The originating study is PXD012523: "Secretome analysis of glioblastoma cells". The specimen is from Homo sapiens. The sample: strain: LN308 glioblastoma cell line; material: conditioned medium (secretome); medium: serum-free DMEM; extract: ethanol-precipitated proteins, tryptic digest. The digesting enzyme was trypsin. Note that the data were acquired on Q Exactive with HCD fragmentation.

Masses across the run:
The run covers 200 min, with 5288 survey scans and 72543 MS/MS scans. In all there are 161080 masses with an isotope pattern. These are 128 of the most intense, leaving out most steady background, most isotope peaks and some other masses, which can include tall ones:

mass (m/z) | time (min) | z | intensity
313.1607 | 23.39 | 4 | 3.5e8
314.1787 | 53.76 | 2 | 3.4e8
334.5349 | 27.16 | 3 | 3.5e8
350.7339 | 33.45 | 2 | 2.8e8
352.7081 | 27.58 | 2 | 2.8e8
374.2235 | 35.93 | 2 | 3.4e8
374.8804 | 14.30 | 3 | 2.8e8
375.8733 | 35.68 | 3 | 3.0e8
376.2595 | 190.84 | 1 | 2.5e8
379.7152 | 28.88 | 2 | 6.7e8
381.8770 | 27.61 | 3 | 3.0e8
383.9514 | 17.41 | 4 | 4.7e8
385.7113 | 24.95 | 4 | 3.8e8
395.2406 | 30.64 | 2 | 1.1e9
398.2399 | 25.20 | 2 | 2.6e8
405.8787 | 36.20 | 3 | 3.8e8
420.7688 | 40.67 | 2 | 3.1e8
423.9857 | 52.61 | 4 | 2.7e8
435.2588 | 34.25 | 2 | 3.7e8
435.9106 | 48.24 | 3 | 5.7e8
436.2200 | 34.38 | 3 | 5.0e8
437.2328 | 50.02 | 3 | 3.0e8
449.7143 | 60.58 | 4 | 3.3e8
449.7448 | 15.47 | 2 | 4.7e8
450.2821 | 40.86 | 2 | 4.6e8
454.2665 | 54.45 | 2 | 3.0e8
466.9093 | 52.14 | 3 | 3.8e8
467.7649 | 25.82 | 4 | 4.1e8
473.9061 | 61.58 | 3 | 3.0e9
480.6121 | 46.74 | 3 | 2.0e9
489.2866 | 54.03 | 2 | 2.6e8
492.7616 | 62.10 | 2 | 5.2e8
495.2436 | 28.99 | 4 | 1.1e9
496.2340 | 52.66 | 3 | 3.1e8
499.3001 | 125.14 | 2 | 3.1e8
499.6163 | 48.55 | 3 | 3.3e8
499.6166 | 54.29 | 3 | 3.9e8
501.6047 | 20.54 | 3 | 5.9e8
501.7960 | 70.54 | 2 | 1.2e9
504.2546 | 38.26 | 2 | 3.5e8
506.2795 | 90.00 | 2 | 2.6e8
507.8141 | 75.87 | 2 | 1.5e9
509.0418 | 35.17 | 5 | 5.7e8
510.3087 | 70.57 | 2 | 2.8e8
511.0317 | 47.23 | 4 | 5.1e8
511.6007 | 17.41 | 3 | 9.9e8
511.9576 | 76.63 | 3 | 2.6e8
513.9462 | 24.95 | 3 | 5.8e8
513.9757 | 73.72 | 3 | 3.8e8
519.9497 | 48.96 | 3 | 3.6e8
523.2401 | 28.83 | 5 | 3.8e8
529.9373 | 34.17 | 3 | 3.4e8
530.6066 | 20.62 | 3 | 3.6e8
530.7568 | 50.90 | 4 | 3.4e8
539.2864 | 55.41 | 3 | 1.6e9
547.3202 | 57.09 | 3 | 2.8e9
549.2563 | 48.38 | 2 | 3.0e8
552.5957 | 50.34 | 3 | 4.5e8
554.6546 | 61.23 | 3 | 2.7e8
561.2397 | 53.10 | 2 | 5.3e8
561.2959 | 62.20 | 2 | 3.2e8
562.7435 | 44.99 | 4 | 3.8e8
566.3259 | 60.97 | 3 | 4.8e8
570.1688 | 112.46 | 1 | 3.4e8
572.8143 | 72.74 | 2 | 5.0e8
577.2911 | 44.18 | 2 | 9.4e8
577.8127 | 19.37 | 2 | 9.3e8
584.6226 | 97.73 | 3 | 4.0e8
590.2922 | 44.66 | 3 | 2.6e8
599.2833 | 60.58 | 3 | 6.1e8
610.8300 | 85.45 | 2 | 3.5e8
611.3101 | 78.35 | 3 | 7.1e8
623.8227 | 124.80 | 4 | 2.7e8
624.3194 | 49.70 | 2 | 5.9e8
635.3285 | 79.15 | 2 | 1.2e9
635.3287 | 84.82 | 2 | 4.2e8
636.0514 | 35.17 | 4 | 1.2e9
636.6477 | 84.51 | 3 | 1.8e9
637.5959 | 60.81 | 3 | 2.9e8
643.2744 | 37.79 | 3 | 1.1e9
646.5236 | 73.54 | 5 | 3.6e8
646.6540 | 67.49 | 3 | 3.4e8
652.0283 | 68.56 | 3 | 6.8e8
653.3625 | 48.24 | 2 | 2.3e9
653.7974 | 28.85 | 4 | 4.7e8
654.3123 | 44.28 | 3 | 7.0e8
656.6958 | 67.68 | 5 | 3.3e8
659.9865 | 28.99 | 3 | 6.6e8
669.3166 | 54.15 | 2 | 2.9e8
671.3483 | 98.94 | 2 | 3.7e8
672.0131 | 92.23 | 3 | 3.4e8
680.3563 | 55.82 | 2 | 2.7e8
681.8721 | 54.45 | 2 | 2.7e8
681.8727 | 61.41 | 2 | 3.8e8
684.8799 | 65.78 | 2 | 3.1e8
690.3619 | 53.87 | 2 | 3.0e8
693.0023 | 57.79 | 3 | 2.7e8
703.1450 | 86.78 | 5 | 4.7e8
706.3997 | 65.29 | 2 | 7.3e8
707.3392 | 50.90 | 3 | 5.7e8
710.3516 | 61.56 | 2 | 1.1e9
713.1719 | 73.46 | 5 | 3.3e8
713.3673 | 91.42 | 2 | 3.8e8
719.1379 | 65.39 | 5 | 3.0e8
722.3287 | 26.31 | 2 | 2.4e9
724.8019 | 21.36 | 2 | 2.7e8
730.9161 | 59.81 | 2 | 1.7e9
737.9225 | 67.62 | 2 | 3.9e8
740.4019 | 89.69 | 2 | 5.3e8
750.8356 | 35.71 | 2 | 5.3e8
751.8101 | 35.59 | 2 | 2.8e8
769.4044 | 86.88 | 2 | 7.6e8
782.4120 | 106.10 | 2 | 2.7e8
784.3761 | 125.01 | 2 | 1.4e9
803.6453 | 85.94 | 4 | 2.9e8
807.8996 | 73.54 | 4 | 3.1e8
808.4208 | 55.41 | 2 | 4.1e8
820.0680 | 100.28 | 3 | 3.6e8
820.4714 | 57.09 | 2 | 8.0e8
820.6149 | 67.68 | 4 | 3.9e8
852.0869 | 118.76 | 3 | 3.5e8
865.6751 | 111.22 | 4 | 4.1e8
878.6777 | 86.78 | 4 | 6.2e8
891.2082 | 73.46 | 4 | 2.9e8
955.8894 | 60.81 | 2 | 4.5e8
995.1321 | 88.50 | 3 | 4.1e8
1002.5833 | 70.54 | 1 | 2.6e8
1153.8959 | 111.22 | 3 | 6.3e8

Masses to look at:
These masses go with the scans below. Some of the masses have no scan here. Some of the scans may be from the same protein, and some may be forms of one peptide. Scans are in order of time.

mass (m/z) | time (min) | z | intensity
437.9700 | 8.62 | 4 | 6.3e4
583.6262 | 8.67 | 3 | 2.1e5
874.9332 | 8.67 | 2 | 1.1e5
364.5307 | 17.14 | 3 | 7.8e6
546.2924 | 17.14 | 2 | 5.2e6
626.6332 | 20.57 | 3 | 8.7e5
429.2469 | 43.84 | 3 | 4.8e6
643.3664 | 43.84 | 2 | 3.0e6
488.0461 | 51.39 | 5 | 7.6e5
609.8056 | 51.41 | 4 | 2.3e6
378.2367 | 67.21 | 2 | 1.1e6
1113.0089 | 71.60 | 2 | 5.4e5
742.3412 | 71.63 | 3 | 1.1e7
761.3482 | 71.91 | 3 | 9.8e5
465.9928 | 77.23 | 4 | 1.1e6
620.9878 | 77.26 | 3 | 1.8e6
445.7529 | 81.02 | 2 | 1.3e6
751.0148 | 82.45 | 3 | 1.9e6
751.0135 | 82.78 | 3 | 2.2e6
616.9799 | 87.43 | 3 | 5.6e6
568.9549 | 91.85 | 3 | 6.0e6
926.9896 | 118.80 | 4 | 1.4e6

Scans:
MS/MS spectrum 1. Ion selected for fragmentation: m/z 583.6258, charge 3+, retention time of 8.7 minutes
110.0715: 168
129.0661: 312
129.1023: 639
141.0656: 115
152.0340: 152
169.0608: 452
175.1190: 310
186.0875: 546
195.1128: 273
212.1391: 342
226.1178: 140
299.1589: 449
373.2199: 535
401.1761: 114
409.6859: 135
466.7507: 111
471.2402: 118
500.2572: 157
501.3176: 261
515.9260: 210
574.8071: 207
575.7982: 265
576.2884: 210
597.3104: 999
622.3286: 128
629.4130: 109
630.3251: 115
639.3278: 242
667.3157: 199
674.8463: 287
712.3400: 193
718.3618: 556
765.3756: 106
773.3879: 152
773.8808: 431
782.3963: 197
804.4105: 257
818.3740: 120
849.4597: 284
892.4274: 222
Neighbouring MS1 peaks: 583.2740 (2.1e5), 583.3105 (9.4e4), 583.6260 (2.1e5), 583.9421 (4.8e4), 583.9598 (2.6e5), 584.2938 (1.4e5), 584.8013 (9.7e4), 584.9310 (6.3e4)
Labelled peaks:
b2-NH3: 169.0608
y1: 175.1190
b2: 186.0875
y3: 373.2199
b4: 401.1761
y4: 501.3176
y9^2: 574.8071
y5: 629.4130
y10-H2O^2: 630.3251
y10^2: 639.3278
y11^2: 674.8463
y12^2: 718.3618
y13-H2O^2: 773.3879
y13-NH3^2: 773.8808
y13^2: 782.3963
Shortlist:
- GQQSAEEENFKKPTR - 99%

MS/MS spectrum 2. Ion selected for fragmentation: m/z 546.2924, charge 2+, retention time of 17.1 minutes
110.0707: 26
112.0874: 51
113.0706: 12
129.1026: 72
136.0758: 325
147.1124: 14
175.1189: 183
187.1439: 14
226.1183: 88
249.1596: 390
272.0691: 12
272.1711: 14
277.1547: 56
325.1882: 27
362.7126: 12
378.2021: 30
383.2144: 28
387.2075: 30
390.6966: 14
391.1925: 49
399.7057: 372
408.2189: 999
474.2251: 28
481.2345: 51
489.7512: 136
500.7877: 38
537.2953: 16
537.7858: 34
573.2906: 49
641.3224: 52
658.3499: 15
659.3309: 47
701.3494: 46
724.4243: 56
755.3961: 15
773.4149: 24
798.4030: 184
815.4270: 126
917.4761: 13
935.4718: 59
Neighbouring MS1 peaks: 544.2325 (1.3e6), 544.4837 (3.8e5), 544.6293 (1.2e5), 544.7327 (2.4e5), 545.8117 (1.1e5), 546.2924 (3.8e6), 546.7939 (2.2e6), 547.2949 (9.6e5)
Labelled peaks:
imm. R-NH3: 112.0874
imm. Y: 136.0758
y1: 175.1189
internal PQ: 226.1183
a2: 249.1596
b2: 277.1547
internal PQV: 325.1882
y6-NH3^2: 399.7057
y6^2: 408.2189
y3-NH3: 474.2251
y7-NH3^2: 481.2345
y7^2: 489.7512
y4-NH3: 573.2906
internal PQVC[Carbamidomethyl]R: 641.3224
y5-NH3: 701.3494
y6-NH3: 798.4030
y6: 815.4270
Shortlist:
- LYPQVC[Carbamidomethyl]RR - 90%

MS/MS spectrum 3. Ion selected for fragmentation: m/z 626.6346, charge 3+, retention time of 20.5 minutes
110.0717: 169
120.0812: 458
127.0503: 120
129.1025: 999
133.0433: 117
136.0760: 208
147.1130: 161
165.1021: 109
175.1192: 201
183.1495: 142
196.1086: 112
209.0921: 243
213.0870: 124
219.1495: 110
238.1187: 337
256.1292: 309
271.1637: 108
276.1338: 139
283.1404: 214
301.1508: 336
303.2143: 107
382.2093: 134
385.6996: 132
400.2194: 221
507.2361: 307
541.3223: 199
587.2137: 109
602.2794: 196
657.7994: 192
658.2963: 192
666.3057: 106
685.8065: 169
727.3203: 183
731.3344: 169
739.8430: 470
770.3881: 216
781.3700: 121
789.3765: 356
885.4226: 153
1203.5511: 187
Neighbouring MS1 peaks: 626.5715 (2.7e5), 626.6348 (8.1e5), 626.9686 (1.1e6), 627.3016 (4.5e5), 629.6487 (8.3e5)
Labelled peaks:
imm. H: 110.0717
imm. F: 120.0812
y1-H2O: 129.1025
y1: 147.1130
y4^2: 271.1637
internal FQ: 276.1338
b2-H2O: 283.1404
b2: 301.1508
y2: 303.2143
b3-H2O: 382.2093
y6^2: 385.6996
b3: 400.2194
y4: 541.3223
y10^2: 602.2794
y11-NH3^2: 657.7994
y11-NH3^2 iso1: 658.2963
y11^2: 666.3057
y12-NH3^2: 731.3344
y12^2: 739.8430
y6: 770.3881
y13^2: 789.3765
y7: 885.4226
y10: 1203.5511
Shortlist:
- [Carbamidomethyl]-DKVFQGNFDNDTHRK - 60%
- DK[Carbamidomethyl]VFQGNFDNDTHRK - 10%
The fragments leave the site open.

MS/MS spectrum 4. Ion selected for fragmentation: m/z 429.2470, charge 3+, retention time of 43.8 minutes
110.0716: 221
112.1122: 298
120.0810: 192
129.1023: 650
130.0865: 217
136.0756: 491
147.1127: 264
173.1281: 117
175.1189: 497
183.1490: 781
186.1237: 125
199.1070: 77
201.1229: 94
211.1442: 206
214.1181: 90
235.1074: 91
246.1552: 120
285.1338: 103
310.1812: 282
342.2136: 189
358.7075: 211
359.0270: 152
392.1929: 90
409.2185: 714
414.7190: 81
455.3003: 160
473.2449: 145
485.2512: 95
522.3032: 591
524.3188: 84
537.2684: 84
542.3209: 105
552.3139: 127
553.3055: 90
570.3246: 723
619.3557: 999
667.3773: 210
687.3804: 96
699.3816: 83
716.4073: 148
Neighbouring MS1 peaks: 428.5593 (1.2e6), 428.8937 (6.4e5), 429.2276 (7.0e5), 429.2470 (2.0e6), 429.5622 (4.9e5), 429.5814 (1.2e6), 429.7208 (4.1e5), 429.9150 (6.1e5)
Labelled peaks:
imm. Y: 136.0756
y1: 175.1189
internal PI-CO: 183.1490
internal NV-CO: 186.1237
internal PI: 211.1442
internal NV: 214.1181
internal YA: 235.1074
y2: 246.1552
y5^2: 310.1812
b3: 342.2136
y6^2: 358.7075
y3-NH3: 392.1929
y3: 409.2185
b4: 455.3003
y4: 522.3032
b5-H2O: 552.3139
b5: 570.3246
y5: 619.3557
b6: 667.3773
y6-NH3: 699.3816
y6: 716.4073
Shortlist:
- KNVIDPPIYAR - 99%

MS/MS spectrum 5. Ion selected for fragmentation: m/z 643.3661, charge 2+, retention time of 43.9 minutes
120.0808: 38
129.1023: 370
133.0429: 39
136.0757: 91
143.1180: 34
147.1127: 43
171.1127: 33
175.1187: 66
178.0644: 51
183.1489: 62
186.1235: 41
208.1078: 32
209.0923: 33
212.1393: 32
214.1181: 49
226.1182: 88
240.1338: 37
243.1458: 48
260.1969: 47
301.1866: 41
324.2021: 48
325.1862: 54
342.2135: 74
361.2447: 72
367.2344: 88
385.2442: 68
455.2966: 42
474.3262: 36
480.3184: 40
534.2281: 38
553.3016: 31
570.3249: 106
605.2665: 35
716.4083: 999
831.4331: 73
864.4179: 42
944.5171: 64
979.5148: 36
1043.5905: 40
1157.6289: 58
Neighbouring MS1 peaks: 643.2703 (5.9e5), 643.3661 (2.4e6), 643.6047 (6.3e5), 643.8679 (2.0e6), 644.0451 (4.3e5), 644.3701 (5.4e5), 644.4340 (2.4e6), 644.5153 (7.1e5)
The same neutral mass as scan 4, in a different charge state and at about the same time. Shared peaks include scan 4's b3, b4, b5, y1 and y6.
Labelled peaks:
imm. Y: 136.0757
y1: 175.1187
internal NV-CO: 186.1235
internal NV: 214.1181
b2-NH3: 226.1182
b2: 243.1458
b3-H2O: 324.2021
b3-NH3: 325.1862
b3: 342.2135
b4: 455.2966
b5-NH3: 553.3016
b5: 570.3249
y6: 716.4083
y7: 831.4331
y8: 944.5171
y9: 1043.5905
y10: 1157.6289
Shortlist:
- KNVIDPPIYAR - 99%

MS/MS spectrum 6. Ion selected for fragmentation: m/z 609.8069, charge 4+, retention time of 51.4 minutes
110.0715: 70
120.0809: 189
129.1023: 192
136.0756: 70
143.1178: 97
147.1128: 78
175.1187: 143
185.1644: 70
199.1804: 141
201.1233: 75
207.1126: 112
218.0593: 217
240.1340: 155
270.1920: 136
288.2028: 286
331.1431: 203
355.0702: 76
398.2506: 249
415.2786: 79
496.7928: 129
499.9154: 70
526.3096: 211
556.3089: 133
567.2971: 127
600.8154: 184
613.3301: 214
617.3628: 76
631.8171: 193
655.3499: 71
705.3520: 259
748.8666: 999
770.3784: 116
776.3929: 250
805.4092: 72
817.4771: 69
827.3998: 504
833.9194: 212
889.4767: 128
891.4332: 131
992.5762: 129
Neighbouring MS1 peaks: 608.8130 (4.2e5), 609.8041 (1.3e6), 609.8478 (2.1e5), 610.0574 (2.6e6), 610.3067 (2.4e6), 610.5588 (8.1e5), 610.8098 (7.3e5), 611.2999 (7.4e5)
Labelled peaks:
imm. H: 110.0715
imm. F: 120.0809
imm. Y: 136.0756
y1: 175.1187
internal IS: 201.1233
b2: 270.1920
y2: 288.2028
b3: 398.2506
b4: 526.3096
y8^2: 567.2971
y9^2: 631.8171
b5: 655.3499
y10^2: 705.3520
y11^2: 748.8666
b6: 770.3784
y12^2: 805.4092
b7: 827.3998
y13^2: 833.9194
y14^2: 891.4332
Shortlist:
- RLQQEDGISFEYHRYPELR - 99%

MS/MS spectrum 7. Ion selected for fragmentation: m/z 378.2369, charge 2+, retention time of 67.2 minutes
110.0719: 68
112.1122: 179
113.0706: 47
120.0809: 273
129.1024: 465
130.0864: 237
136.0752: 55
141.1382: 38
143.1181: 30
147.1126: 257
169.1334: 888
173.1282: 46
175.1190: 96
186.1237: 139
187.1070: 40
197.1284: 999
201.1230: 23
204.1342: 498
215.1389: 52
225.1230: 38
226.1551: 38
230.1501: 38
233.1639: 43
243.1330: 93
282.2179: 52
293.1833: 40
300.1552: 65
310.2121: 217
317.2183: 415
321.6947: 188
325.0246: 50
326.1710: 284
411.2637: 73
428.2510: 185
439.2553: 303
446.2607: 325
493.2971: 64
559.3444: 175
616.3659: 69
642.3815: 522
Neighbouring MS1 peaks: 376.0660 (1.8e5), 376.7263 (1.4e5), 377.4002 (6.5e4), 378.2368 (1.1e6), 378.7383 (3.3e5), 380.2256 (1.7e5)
Labelled peaks:
a1: 112.1122
y1-H2O: 129.1024
y1-NH3: 130.0864
y1: 147.1126
a2: 169.1334
y2-H2O: 186.1237
y2-NH3: 187.1070
b2: 197.1284
y2: 204.1342
internal LE-CO: 215.1389
internal LE-H2O: 225.1230
internal LE: 243.1330
a3: 282.2179
internal GLE: 300.1552
b3: 310.2121
y3: 317.2183
y4-H2O: 428.2510
b4: 439.2553
y4: 446.2607
y5: 559.3444
y6: 616.3659
Shortlist:
- [Delta:H(2)C(2)]-LGLELGK - 85%

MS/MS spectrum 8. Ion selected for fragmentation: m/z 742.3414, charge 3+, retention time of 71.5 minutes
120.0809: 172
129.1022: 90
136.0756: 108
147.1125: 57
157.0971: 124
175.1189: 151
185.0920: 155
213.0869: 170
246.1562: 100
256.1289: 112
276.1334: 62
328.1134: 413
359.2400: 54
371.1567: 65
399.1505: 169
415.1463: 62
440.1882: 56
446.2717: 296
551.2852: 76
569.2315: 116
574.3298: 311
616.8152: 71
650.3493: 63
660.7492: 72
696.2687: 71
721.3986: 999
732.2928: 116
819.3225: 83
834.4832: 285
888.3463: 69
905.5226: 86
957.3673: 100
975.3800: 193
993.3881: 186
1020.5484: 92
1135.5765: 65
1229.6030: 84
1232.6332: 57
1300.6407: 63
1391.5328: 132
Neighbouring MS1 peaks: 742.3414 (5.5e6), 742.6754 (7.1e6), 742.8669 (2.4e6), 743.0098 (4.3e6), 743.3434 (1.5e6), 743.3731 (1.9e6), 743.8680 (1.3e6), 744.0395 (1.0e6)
Labelled peaks:
imm. F: 120.0809
imm. Y: 136.0756
internal SP-CO: 157.0971
y1: 175.1189
internal SP: 185.0920
internal PD: 213.0869
y2: 246.1562
internal FQ: 276.1334
internal PDD: 328.1134
y3: 359.2400
internal PDDA: 399.1505
internal SPDD: 415.1463
b5: 440.1882
y4: 446.2717
b6: 569.2315
y5: 574.3298
y11^2: 616.8152
b13^2: 660.7492
b14^2: 696.2687
y6: 721.3986
b7: 732.2928
b8: 819.3225
y7: 834.4832
b9-H2O: 888.3463
y8: 905.5226
b10-H2O: 975.3800
b10: 993.3881
y9: 1020.5484
y10: 1135.5765
y11: 1232.6332
b14: 1391.5328
Shortlist:
- SGSAHEYSSSPDDAIFQSLAR - 99%

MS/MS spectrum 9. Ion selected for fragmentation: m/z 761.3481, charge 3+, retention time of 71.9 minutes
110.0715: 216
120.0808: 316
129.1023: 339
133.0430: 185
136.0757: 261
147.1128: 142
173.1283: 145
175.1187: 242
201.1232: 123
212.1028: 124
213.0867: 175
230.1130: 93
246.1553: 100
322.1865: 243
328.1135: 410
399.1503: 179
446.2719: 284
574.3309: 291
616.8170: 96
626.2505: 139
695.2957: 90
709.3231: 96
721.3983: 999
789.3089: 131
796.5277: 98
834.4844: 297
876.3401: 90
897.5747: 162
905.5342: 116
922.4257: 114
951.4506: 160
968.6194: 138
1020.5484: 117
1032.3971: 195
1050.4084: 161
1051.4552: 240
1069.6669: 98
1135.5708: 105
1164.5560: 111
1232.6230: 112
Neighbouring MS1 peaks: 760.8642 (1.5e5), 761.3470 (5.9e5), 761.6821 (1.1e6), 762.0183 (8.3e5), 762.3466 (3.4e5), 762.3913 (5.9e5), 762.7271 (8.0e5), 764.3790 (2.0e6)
Labelled peaks:
imm. H: 110.0715
imm. F: 120.0808
imm. Y: 136.0757
internal SL-CO: 173.1283
y1: 175.1187
internal SL: 201.1232
internal PD: 213.0867
y2: 246.1553
internal PDD: 328.1135
internal PDDA: 399.1503
y4: 446.2719
y5: 574.3309
y11^2: 616.8170
b6: 626.2505
y6: 721.3983
b7: 789.3089
y7: 834.4844
b8: 876.3401
y9: 1020.5484
b10-H2O: 1032.3971
b10: 1050.4084
y10: 1135.5708
y11: 1232.6230
Shortlist:
- [Carbamidomethyl]-SGSAHEYSSSPDDAIFQSLAR - 35%
- SGSAH[Carbamidomethyl]EYSSSPDDAIFQSLAR - 30%
The fragments leave the site open.

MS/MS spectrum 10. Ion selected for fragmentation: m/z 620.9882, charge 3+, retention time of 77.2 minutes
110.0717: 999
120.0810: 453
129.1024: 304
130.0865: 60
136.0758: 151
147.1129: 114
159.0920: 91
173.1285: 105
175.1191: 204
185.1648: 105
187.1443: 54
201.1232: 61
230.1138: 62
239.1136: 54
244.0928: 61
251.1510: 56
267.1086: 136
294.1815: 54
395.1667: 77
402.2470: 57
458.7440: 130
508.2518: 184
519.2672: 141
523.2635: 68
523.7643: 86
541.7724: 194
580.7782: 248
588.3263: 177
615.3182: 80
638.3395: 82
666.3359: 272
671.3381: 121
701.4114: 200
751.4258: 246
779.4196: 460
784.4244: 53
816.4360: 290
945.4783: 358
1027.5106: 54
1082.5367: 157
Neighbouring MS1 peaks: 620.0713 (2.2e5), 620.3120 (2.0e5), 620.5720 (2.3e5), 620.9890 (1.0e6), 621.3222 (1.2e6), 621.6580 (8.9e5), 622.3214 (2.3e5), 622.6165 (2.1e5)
Labelled peaks:
imm. H: 110.0717
imm. F: 120.0810
imm. W: 159.0920
y1: 175.1191
internal HE-CO: 239.1136
internal IH: 251.1510
internal HE: 267.1086
y3: 402.2470
b7^2: 458.7440
b4: 519.2672
b8^2: 523.2635
b8^2 iso1: 523.7643
y8^2: 541.7724
b9^2: 580.7782
y4: 588.3263
p-NH3^3: 615.3182
a5: 638.3395
b5: 666.3359
y5: 701.4114
a6: 751.4258
b6: 779.4196
y6: 816.4360
y7: 945.4783
b8-H2O: 1027.5106
y8: 1082.5367
Shortlist:
- RFNTFIHEDIWNIR - 99%

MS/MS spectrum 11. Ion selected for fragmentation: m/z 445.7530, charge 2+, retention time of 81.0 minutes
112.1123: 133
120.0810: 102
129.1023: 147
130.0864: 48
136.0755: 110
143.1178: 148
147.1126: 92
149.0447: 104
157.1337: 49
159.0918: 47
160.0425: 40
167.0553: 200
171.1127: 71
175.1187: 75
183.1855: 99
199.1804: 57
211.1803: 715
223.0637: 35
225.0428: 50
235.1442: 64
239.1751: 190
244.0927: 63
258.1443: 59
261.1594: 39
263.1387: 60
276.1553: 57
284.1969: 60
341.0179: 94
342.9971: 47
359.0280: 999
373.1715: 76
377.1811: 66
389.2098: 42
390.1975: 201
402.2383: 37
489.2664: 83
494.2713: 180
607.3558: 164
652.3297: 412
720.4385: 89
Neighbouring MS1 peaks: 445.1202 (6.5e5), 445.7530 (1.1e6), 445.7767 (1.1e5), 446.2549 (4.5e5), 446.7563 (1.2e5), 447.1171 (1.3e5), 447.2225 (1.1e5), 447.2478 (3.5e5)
Labelled peaks:
a1: 112.1123
y1-H2O: 129.1023
y1-NH3: 130.0864
imm. Y: 136.0755
y1: 147.1126
a2: 211.1803
internal VY-CO: 235.1442
b2: 239.1751
internal NE: 244.0927
y2-H2O: 258.1443
internal VY: 263.1387
y2: 276.1553
y3-NH3: 373.1715
internal YVN: 377.1811
y3: 390.1975
b3: 402.2383
y4: 489.2664
y5: 652.3297
Shortlist:
- [Delta:H(2)C(2)]-IVYVNEK - 80%

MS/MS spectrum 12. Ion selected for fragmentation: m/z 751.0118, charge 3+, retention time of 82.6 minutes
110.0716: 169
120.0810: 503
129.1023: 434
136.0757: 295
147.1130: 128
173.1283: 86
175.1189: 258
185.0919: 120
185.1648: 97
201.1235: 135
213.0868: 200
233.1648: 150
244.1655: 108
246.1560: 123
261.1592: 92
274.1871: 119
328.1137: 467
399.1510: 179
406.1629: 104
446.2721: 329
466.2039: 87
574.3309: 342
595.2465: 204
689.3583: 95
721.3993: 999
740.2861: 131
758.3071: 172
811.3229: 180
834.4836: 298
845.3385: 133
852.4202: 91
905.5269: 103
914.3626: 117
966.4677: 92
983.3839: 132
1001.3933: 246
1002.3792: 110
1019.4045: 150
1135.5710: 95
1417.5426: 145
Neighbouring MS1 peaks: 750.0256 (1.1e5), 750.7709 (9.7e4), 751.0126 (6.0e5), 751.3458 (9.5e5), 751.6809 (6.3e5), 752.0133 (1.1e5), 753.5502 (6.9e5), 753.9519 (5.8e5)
Against scan 8, this peptide measures about 26.01 Da heavier. Recurring here: that scan's y1, y2, y4, y5, y6, y7, y8 and y10. Shifted by that mass: that scan's b5 to 466.2039, b6 to 595.2465, b7 to 758.3071, b8 to 845.3385, b10 to 1019.4045.
Labelled peaks:
imm. H: 110.0716
imm. F: 120.0810
imm. Y: 136.0757
internal SL-CO: 173.1283
y1: 175.1189
internal SP: 185.0919
internal SL: 201.1235
internal PD: 213.0868
internal IF-CO: 233.1648
y2: 246.1560
internal IF: 261.1592
internal PDD: 328.1137
internal PDDA: 399.1510
y4: 446.2721
b5: 466.2039
y5: 574.3309
b6: 595.2465
y6: 721.3993
b7: 758.3071
y7: 834.4836
b8: 845.3385
y8: 905.5269
b9-H2O: 914.3626
b10-H2O: 1001.3933
b10: 1019.4045
y10: 1135.5710
b14: 1417.5426
Shortlist:
- [Delta:H(2)C(2)]-SGSAHEYSSSPDDAIFQSLAR - 70%

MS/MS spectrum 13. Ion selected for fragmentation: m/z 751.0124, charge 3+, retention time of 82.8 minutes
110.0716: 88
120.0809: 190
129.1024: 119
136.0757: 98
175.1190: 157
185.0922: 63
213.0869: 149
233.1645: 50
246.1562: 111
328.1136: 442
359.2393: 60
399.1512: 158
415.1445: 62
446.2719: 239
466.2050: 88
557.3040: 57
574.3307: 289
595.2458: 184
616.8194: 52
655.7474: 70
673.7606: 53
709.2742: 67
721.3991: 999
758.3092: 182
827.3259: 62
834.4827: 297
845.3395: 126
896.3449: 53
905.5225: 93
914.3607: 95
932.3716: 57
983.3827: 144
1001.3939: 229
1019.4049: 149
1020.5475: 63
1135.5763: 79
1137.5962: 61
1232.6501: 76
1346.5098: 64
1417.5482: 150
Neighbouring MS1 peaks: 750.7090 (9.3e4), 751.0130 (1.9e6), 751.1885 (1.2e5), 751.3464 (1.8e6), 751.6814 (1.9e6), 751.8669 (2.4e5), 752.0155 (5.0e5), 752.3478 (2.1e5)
Against scan 8, the neutral mass is about 26.01 Da heavier. Recurring here: that scan's y4, y5, y6, y7, y8, y9, y10 and y11^2. Moved by the same mass: scan 8's b5 to 466.2050, b6 to 595.2458, b7 to 758.3092, b8 to 845.3395, b10 to 1019.4049.
Labelled peaks:
imm. H: 110.0716
imm. F: 120.0809
imm. Y: 136.0757
y1: 175.1190
internal SP: 185.0922
internal PD: 213.0869
y2: 246.1562
internal PDD: 328.1136
y3: 359.2393
internal PDDA: 399.1512
internal SPDD: 415.1445
y4: 446.2719
b5: 466.2050
y5-NH3: 557.3040
y5: 574.3307
b6: 595.2458
y11^2: 616.8194
b13^2: 673.7606
b14^2: 709.2742
y6: 721.3991
b7: 758.3092
b8-H2O: 827.3259
y7: 834.4827
b8: 845.3395
y8: 905.5225
b9-H2O: 914.3607
b9: 932.3716
b10-H2O: 1001.3939
b10: 1019.4049
y9: 1020.5475
y10: 1135.5763
b13: 1346.5098
b14: 1417.5482
Shortlist:
- [Delta:H(2)C(2)]-SGSAHEYSSSPDDAIFQSLAR - 65%

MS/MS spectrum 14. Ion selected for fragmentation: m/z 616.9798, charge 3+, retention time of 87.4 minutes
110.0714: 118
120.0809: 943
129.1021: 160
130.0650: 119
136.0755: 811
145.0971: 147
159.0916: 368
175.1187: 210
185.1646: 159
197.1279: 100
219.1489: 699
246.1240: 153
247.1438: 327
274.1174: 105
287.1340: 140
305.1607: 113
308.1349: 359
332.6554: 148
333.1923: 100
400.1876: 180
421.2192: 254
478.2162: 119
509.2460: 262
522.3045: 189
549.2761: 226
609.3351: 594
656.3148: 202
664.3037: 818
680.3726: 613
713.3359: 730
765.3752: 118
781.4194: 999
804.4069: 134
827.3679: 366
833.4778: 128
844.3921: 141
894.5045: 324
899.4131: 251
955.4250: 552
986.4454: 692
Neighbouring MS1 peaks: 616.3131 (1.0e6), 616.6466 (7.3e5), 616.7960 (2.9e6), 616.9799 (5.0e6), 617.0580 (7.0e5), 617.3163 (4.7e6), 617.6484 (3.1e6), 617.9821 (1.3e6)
Labelled peaks:
imm. H: 110.0714
imm. F: 120.0809
imm. Y: 136.0755
y1: 175.1187
y2-NH3: 305.1607
b3: 308.1349
b6^2: 332.6554
b4: 421.2192
b8^2: 478.2162
y4: 522.3045
b5: 549.2761
y5: 609.3351
b6: 664.3037
y6: 680.3726
y7: 781.4194
b7: 827.3679
y8: 894.5045
b8: 955.4250
Shortlist:
- [Delta:H(2)C(2)]-SGHIQDYQITASSIFR - 75%

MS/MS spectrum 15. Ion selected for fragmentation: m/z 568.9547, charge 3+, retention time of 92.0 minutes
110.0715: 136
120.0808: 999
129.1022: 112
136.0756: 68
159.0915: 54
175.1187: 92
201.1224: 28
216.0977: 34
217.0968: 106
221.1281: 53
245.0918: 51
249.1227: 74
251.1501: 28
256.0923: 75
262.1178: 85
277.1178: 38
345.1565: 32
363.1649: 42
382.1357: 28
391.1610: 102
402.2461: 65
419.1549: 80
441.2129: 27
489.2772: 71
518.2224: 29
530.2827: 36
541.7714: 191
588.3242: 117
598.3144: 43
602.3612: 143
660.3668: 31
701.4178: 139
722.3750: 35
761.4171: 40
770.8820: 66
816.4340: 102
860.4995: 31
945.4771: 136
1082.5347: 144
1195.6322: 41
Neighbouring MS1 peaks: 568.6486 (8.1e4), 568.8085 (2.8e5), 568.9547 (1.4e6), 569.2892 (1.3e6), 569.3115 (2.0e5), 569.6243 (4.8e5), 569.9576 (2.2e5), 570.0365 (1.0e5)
Relative to scan 10, the neutral mass is about 156.10 Da lighter. Recurring here: that scan's y1, y3, y4, y6, y7, y8 and y8^2. Moved by the same mass: scan 10's b4 to 363.1649 (b3 here).
Labelled peaks:
imm. H: 110.0715
imm. F: 120.0808
imm. W: 159.0915
y1: 175.1187
internal NT: 216.0977
internal TF-CO: 221.1281
b2-NH3: 245.0918
internal TF: 249.1227
internal IH: 251.1501
b2: 262.1178
b3-H2O: 345.1565
b3: 363.1649
internal HED: 382.1357
y3: 402.2461
y8^2: 541.7714
y4: 588.3242
y9^2: 598.3144
y11^2: 722.3750
y12-NH3^2: 770.8820
y6: 816.4340
y7: 945.4771
y8: 1082.5347
Shortlist:
- FNTFIHEDIWNIR - 99%

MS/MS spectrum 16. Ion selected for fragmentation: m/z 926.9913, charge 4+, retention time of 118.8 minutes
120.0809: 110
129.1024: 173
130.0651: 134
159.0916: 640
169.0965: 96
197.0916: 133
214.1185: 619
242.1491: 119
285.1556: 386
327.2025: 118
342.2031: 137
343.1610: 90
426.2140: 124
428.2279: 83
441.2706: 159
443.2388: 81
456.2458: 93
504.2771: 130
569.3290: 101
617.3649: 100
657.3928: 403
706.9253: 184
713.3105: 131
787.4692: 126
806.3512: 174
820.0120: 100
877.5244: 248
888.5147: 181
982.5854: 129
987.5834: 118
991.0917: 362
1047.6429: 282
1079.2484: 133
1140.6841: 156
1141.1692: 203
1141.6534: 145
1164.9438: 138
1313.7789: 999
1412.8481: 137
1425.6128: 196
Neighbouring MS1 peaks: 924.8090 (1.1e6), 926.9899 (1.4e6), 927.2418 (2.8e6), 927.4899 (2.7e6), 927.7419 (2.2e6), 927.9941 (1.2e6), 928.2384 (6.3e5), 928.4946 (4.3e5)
Labelled peaks:
y1-H2O: 129.1024
imm. W: 159.0916
b2-NH3: 197.0916
b2: 214.1185
internal LQ: 242.1491
b3: 285.1556
internal PTK: 327.2025
internal DLL: 342.2031
internal QVD: 343.1610
internal QWL: 428.2279
internal VDLL: 441.2706
internal LQVD: 456.2458
y5: 504.2771
y6: 617.3649
y13^2: 657.3928
y14^2: 706.9253
b13^2: 713.3105
y8: 787.4692
b14^2: 806.3512
y16^2: 820.0120
y17^2: 877.5244
y9: 888.5147
y10: 987.5834
y19^2: 991.0917
y13: 1313.7789
y14: 1412.8481
b13: 1425.6128
Shortlist:
- VNAWTSGHNDQSQWLQVDLLVPTKVTGIITQGAK - 90%

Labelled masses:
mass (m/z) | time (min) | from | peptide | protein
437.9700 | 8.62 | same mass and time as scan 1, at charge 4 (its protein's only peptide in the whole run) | GQQSAEEENFKKPTR | MORF4L2 (rests on one peptide)
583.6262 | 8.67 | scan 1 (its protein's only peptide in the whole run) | GQQSAEEENFKKPTR | MORF4L2 (rests on one peptide)
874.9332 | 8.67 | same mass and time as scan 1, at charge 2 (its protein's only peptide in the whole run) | GQQSAEEENFKKPTR | MORF4L2 (rests on one peptide)
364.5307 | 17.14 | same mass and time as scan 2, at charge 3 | LYPQVC[Carbamidomethyl]RR | EDIL3
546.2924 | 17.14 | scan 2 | LYPQVC[Carbamidomethyl]RR | EDIL3
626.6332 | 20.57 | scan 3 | [Carbamidomethyl]-DKVFQGNFDNDTHRK (uncertain) | EDIL3, if the peptide is right
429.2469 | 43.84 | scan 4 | KNVIDPPIYAR | EDIL3
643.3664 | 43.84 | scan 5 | KNVIDPPIYAR | EDIL3
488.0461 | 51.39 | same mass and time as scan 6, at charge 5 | RLQQEDGISFEYHRYPELR | CPE
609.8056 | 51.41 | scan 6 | RLQQEDGISFEYHRYPELR | CPE
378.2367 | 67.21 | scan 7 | [Delta:H(2)C(2)]-LGLELGK | PRPS1 (or a close relative)
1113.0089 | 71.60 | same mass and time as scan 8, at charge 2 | SGSAHEYSSSPDDAIFQSLAR | CPE
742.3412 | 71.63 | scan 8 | SGSAHEYSSSPDDAIFQSLAR | CPE
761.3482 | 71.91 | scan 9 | [Carbamidomethyl]-SGSAHEYSSSPDDAIFQSLAR (only a guess) | CPE, if the peptide is right
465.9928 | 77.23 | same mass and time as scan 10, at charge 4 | RFNTFIHEDIWNIR | RNASE4
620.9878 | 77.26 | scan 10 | RFNTFIHEDIWNIR | RNASE4
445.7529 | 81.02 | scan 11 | [Delta:H(2)C(2)]-IVYVNEK (uncertain) | CPE, if the peptide is right
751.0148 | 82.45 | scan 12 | [Delta:H(2)C(2)]-SGSAHEYSSSPDDAIFQSLAR (uncertain) | CPE, if the peptide is right
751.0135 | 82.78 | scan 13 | [Delta:H(2)C(2)]-SGSAHEYSSSPDDAIFQSLAR (uncertain) | CPE, if the peptide is right
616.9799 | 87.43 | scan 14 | [Delta:H(2)C(2)]-SGHIQDYQITASSIFR (uncertain) | EDIL3, if the peptide is right
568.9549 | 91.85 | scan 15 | FNTFIHEDIWNIR | RNASE4
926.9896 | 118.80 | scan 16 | VNAWTSGHNDQSQWLQVDLLVPTKVTGIITQGAK | EDIL3

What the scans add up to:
- Scans 2, 4, 5 and 16: 3 peptides of EGF-like repeat and discoidin I-like domain-containing protein 3 (EDIL3, O43854). These scans cover residues 296-303, 364-397 and 444-454 of its 480 residues. Scans 3 and 14 may belong here too.
- Scans 6 and 8: 2 peptides of Carboxypeptidase E (CPE, P16870). These scans cover residues 42-60 and 263-283 of its 476 residues. Scans 9, 11, 12 and 13 may belong here too.
- Scans 10 and 15: 2 peptides of Ribonuclease 4 (RNASE4, P34096). These scans cover residues 69-82 of its 147 residues.